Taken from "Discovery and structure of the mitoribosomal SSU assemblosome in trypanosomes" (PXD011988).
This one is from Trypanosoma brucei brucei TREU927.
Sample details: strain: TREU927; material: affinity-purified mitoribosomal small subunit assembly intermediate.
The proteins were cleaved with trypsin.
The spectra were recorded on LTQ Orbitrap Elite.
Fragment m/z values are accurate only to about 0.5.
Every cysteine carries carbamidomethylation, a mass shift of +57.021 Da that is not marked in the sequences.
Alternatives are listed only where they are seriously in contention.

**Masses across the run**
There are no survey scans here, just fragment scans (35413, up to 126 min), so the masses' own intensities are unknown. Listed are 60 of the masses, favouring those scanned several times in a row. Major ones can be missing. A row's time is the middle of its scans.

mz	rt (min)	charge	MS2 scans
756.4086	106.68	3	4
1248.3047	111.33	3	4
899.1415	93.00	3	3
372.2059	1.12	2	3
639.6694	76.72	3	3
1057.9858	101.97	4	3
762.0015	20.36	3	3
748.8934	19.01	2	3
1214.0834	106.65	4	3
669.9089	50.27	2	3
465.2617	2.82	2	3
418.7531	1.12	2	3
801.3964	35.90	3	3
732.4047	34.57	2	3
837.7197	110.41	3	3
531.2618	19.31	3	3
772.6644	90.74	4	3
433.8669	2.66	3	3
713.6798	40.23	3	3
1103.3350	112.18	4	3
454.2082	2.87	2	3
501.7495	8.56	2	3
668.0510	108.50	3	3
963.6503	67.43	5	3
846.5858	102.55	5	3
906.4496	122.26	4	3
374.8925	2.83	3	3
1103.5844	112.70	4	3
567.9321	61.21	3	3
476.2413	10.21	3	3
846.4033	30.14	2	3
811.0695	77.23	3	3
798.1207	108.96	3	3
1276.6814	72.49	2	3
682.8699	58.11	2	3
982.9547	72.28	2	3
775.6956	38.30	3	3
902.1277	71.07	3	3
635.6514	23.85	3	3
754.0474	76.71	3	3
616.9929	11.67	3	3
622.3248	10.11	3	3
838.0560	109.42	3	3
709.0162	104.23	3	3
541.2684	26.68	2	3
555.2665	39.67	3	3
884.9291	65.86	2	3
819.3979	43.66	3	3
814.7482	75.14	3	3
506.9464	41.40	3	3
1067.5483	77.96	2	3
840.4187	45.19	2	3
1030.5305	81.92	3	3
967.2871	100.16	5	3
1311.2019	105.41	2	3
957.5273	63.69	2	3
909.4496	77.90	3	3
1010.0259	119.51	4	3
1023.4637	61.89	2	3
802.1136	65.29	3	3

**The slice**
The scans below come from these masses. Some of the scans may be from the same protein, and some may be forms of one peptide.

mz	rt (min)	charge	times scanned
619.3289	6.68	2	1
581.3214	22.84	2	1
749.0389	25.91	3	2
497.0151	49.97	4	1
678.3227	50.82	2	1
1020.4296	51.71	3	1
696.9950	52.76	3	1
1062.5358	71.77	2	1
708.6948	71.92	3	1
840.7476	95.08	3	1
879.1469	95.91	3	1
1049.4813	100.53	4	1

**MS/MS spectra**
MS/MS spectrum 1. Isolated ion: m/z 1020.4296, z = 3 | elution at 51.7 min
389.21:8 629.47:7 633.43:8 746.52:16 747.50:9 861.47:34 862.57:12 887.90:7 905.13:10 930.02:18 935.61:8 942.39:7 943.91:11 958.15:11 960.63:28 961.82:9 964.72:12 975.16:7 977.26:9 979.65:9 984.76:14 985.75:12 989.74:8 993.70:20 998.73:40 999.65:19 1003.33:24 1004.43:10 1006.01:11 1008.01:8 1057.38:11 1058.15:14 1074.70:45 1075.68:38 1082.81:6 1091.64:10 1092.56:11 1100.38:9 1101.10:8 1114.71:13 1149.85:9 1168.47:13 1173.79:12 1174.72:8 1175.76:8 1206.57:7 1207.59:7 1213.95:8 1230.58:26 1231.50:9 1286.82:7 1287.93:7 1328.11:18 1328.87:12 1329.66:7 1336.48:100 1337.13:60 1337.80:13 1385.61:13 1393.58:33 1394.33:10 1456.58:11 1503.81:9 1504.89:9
Peak labels: 389.21 [b3] | 633.43 [y5] | 746.52 [y6] | 747.50 [y6 isotope] | 861.47 [y7] | 862.57 [y7 isotope] | 943.91 [b16++] | 960.63 [y8] | 961.82 [y8 isotope] | 993.70 [b17++] | 1057.38 [y18++] | 1074.70 [y9] | 1075.68 [y9 isotope] | 1100.38 [b19++] | 1114.71 [y19++] | 1173.79 [y10] | 1174.72 [y10 isotope] | 1213.95 [b21++] | 1286.82 [y11] | 1336.48 [y23++] | 1385.61 [b24++] | 1393.58 [y24++] | 1503.81 [y13] | 1504.89 [y13 isotope]
Call: CNNPDCADWNHGDGCLVNVDIETLDR (prob. 99%)
Protein: Uncharacterized protein (Tb05.3C6.760, Q582B2)

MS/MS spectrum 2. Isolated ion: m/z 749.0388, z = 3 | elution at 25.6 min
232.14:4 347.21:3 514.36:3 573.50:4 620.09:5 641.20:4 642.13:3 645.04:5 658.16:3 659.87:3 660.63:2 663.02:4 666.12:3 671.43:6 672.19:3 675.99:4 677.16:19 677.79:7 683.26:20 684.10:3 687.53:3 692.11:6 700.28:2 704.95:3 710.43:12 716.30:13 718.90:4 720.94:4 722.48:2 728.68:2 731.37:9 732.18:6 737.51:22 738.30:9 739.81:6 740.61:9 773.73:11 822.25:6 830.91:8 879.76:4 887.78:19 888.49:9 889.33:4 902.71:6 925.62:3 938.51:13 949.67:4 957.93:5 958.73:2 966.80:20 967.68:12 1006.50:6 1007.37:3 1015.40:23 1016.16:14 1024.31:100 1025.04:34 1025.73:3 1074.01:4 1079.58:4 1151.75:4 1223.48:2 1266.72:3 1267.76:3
Peak labels: no assignments
Call: unknown

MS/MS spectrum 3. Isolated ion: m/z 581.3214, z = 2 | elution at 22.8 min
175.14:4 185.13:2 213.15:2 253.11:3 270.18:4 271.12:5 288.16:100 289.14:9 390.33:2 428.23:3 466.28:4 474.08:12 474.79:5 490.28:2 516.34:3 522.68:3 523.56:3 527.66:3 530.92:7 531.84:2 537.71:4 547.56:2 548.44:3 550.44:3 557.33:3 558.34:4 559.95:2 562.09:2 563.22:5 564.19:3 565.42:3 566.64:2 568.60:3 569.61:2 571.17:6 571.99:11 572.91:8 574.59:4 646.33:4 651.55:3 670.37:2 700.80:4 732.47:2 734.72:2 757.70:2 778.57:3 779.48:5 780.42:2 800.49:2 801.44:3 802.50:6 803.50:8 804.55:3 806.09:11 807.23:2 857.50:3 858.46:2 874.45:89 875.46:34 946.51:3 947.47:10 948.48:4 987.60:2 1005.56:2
Peak labels: 175.14 [y1] | 270.18 [y2-H2O] | 271.12 [y2-NH3] | 288.16 [y2] | 516.34 [y4] | 571.99 [parent-H2O++] | 646.33 [b5] | 857.50 [b7-NH3] | 874.45 [b7] | 875.46 [b7 isotope]
Call: RFVNELDLR (prob. 60%)
Protein: fumarate reductase (NADH) (Tb05.28F8.460, Q57W38), if the peptide is right

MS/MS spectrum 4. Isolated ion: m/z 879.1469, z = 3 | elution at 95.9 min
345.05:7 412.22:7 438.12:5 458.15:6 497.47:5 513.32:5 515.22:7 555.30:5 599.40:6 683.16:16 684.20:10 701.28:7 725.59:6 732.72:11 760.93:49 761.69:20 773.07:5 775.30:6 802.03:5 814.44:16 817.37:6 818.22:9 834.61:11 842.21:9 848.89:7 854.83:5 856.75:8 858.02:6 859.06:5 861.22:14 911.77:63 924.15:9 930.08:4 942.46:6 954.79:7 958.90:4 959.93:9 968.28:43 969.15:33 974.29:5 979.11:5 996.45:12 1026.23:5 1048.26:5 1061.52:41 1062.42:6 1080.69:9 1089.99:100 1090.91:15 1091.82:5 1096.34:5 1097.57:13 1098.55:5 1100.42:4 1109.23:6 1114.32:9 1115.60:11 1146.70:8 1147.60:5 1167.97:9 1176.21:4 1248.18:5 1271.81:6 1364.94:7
Peak labels: 345.05 [b4] | 438.12 [y4-H2O] | 458.15 [b5] | 513.32 [y5] | 515.22 [b6] | 683.16 [y13++] | 701.28 [b7] | 732.72 [y14++ or b15-H2O++] | 760.93 [y15++] | 814.44 [b8] | 861.22 [y17++] | 911.77 [y18++] | 968.28 [y19++] | 996.45 [b20-H2O++] | 1061.52 [y20++] | 1080.69 [y21-H2O++] | 1089.99 [y21++] | 1097.57 [b11-H2O] | 1098.55 [b11-H2O isotope] | 1115.60 [b11] | 1271.81 [b13] | 1364.94 [y13]
Call: SADAIGWLTSLGVPLTVLSQLGGHSR (prob. 90%)
Protein: fumarate reductase (NADH) (Tb05.28F8.460, Q57W38)

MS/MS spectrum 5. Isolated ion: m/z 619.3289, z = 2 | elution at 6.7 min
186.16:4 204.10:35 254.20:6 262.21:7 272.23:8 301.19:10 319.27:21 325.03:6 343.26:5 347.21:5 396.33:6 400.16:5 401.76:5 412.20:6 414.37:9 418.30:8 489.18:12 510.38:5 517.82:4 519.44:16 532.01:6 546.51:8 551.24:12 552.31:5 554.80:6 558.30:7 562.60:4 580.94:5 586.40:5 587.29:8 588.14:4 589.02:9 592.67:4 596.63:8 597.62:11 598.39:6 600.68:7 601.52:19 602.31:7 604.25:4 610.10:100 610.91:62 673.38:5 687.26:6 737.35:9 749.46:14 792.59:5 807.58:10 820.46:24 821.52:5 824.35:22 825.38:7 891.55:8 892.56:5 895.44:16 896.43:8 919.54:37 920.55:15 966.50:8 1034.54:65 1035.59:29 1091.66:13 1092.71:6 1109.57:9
Peak labels: 186.16 [y2-H2O] | 204.10 [y2] | 301.19 [y3-H2O] | 319.27 [y3] | 400.16 [y4-H2O] | 418.30 [y4] | 489.18 [y5] | 546.51 [b10++] | 586.40 [b5] | 610.10 [parent-H2O++] | 749.46 [b6] | 820.46 [b7] | 821.52 [b7 isotope] | 891.55 [a8] | 919.54 [b8] | 920.55 [b8 isotope] | 1034.54 [b9] | 1035.59 [b9 isotope] | 1091.66 [b10] | 1092.71 [b10 isotope]
Call: RLSQTYAVDGK (prob. 99%)
Protein: Uncharacterized protein (Tb05.3C6.760, Q582B2)

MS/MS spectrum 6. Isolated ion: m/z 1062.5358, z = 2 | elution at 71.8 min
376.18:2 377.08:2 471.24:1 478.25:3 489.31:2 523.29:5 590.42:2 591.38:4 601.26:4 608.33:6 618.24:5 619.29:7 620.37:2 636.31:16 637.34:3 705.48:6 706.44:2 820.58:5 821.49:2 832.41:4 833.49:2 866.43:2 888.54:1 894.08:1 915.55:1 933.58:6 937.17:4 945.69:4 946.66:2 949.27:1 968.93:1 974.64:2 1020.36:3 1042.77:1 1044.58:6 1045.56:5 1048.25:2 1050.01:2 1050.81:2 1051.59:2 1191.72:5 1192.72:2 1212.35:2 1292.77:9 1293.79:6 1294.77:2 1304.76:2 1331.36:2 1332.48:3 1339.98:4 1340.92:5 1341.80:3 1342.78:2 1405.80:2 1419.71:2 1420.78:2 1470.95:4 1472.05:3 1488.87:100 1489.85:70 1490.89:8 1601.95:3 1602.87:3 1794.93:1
Peak labels: 478.25 [y4] | 523.29 [b4] | 591.38 [y5] | 608.33 [a5] | 618.24 [b5-H2O] | 619.29 [b5-NH3] | 620.37 [b5-NH3 isotope] | 636.31 [b5] | 637.34 [b5 isotope] | 820.58 [y8] | 821.49 [y8 isotope] | 832.41 [b7] | 833.49 [b7 isotope] | 945.69 [y17++] | 1292.77 [y12] | 1293.79 [y12 isotope] | 1304.76 [b11] | 1419.71 [b12] | 1420.78 [b12 isotope] | 1470.95 [y14-H2O] | 1472.05 [y14-H2O isotope] | 1488.87 [y14] | 1489.85 [y14 isotope] | 1601.95 [y15] | 1602.87 [y15 isotope]
Call: FSCQIPVTEELDGGLFALK (prob. 99%)
Protein: Uncharacterized protein (Tb05.3C6.760, Q582B2)

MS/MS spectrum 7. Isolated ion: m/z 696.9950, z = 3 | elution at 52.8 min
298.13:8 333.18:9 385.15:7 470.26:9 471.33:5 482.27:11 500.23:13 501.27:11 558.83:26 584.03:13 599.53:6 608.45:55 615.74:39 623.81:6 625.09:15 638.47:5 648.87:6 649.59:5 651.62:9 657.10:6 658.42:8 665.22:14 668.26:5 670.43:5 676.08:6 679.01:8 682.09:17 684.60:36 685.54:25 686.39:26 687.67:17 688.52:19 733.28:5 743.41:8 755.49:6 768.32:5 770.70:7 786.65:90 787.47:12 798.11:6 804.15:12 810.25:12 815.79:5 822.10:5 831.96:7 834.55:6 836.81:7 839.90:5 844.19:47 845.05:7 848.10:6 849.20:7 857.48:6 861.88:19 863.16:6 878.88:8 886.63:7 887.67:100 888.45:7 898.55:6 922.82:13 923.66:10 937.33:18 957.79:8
Peak labels: 298.13 [b3-H2O] | 333.18 [y3] | 385.15 [b4-H2O] | 470.26 [y4] | 500.23 [b5-H2O] | 558.83 [y10++] | 608.45 [y11++] | 625.09 [y17+++] | 665.22 [y12++] | 684.60 [y6] | 686.39 [b6-H2O] | 755.49 [y7] | 786.65 [y14++] | 810.25 [b15++] | 844.19 [y15++] | 887.67 [y16++] | 922.82 [b17++] | 937.33 [y17++] | 957.79 [b18++]
Call: ESVSDWGLVDDMATIHSAR (prob. 99%)
Protein: Uncharacterized protein (Tb05.3C6.760, Q582B2)

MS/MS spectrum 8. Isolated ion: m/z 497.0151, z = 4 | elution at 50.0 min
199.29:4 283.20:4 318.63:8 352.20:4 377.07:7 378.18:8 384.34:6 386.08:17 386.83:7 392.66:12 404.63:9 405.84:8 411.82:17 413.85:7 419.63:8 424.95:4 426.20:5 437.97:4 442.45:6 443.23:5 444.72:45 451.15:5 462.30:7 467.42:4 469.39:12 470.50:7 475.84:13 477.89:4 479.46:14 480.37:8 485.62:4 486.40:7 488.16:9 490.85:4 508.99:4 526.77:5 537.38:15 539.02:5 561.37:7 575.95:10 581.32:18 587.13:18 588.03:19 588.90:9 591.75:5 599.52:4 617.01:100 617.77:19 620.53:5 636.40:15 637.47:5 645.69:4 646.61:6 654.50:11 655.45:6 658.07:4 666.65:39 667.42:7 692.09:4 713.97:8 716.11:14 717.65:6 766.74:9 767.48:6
Peak labels: 392.66 [y9+++] | 411.82 [y10+++] | 444.72 [y11+++] | 479.46 [b9++] | 587.13 [y15+++] | 617.01 [y10++] | 636.40 [b6-H2O] | 654.50 [b6] | 655.45 [b6 isotope] | 666.65 [y11++] | 716.11 [y12++] | 766.74 [y13++]
Call: IINITVVGFDGHPYHFR (prob. 90%)
Protein: Uncharacterized protein (Tb05.3C6.760, Q582B2)

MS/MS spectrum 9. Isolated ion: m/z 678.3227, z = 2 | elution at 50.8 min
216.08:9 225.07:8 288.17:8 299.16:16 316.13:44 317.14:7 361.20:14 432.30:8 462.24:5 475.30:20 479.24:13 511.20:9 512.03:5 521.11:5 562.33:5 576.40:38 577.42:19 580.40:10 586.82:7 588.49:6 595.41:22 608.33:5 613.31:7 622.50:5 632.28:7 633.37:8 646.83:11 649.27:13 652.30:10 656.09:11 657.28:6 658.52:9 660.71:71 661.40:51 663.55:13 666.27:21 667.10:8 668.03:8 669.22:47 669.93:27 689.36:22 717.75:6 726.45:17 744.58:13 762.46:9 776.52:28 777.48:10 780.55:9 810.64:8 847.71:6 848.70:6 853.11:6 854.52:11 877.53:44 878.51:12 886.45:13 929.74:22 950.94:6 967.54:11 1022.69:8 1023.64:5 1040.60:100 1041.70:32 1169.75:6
Peak labels: 288.17 [a2] | 316.13 [b2] | 361.20 [y2] | 462.24 [b3-NH3] | 475.30 [y3] | 479.24 [b3] | 521.11 [y8++] | 562.33 [b4-H2O] | 576.40 [y4] | 577.42 [y4 isotope] | 580.40 [b4] | 649.27 [b5-H2O] | 669.22 [parent-H2O++] | 689.36 [y5] | 762.46 [b6-H2O] | 776.52 [y6] | 777.48 [y6 isotope] | 780.55 [b6] | 877.53 [y7] | 878.51 [y7 isotope] | 967.54 [a8] | 1022.69 [y8-H2O] | 1040.60 [y8] | 1041.70 [y8 isotope] | 1169.75 [y9]
Call: WEYTSLTNWR (prob. 99%)
Protein: Uncharacterized protein (Tb05.3C6.760, Q582B2)

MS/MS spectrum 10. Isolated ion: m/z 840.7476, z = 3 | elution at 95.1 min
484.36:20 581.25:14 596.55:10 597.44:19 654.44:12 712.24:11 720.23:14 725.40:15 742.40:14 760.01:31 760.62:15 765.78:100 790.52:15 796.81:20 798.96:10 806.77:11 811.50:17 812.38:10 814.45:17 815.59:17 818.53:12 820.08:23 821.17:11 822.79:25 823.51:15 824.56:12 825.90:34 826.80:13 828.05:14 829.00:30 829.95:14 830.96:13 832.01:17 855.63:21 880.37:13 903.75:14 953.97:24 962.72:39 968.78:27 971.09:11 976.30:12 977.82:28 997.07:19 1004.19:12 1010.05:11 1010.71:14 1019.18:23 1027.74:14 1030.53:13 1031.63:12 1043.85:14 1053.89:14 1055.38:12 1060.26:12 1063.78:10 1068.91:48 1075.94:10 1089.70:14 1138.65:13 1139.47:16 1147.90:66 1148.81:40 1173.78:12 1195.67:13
Peak labels: 484.36 [b5] | 597.44 [b6] | 654.44 [b7] | 725.40 [y5] | 814.45 [b8] | 962.72 [y16++] | 1027.74 [b19++] | 1173.78 [b21++] | 1195.67 [y9]
Call: DLAALIGCPVESVQQTLEEYER (prob. 90%)
Protein: fumarate reductase (NADH) (Tb05.28F8.460, Q57W38)

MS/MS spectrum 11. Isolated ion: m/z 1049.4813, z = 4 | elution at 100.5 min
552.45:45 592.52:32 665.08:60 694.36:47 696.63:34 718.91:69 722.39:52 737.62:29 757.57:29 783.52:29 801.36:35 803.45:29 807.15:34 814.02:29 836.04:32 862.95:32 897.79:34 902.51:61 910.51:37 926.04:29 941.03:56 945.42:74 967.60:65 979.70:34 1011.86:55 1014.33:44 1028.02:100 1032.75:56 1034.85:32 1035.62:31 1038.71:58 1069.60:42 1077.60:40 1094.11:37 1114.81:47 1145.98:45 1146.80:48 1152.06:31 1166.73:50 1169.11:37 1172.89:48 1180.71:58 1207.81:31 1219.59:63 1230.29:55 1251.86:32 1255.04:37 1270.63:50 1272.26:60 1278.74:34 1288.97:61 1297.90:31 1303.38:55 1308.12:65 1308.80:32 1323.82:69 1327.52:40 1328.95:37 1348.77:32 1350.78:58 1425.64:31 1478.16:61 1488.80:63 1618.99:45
Peak labels: no assignments
Call: no peptide assigned

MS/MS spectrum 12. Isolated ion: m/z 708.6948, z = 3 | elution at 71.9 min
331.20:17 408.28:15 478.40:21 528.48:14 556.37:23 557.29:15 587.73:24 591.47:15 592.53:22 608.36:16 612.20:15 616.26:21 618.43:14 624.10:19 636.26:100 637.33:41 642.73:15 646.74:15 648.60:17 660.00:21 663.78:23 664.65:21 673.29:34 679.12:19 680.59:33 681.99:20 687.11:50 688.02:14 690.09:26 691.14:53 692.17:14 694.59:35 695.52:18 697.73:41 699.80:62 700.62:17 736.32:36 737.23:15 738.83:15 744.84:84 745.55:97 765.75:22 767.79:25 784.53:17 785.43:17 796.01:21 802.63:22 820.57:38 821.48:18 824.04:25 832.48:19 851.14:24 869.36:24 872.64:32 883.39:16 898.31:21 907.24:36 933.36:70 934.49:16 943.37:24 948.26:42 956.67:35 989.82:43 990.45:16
The same neutral mass as scan 6, at another charge and at about the same time. Shared peaks include that scan's b5, b7, y4, y5 and y8.
Peak labels: 331.20 [y3] | 478.40 [y4] | 591.47 [y5] | 636.26 [b5] | 637.33 [b5 isotope] | 646.74 [y12++] | 738.83 [b13++] | 744.84 [y14++] | 820.57 [y8] | 821.48 [y8 isotope] | 824.04 [b15++] | 832.48 [b7] | 933.36 [b8 or y9] | 989.82 [b18++]
Call: FSCQIPVTEELDGGLFALK (prob. 90%)
Protein: Uncharacterized protein (Tb05.3C6.760, Q582B2)

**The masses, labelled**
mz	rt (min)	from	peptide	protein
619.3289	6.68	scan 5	RLSQTYAVDGK	Tb05.3C6.760
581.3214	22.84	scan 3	RFVNELDLR (uncertain)	Tb05.28F8.460, if the peptide is right
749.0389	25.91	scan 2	unassigned	-
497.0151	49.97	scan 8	IINITVVGFDGHPYHFR	Tb05.3C6.760
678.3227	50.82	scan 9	WEYTSLTNWR	Tb05.3C6.760
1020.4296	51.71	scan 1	CNNPDCADWNHGDGCLVNVDIETLDR	Tb05.3C6.760
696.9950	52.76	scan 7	ESVSDWGLVDDMATIHSAR	Tb05.3C6.760
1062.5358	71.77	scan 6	FSCQIPVTEELDGGLFALK	Tb05.3C6.760
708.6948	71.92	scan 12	FSCQIPVTEELDGGLFALK	Tb05.3C6.760
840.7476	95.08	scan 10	DLAALIGCPVESVQQTLEEYER	Tb05.28F8.460
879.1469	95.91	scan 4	SADAIGWLTSLGVPLTVLSQLGGHSR	Tb05.28F8.460
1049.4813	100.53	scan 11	unassigned	-

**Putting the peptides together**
- Scans 1, 5, 6, 7, 8, 9 and 12: 6 peptides of Uncharacterized protein (Tb05.3C6.760, Q582B2). These scans cover residues 99-109, 119-135, 164-189, 196-205, 218-236 and 245-263 of its 322 residues.
- Scans 4 and 10: 2 peptides of fumarate reductase (NADH) (Tb05.28F8.460, Q57W38). These scans cover residues 472-497 and 742-763 of its 1142 residues. Scan 3 may belong here too.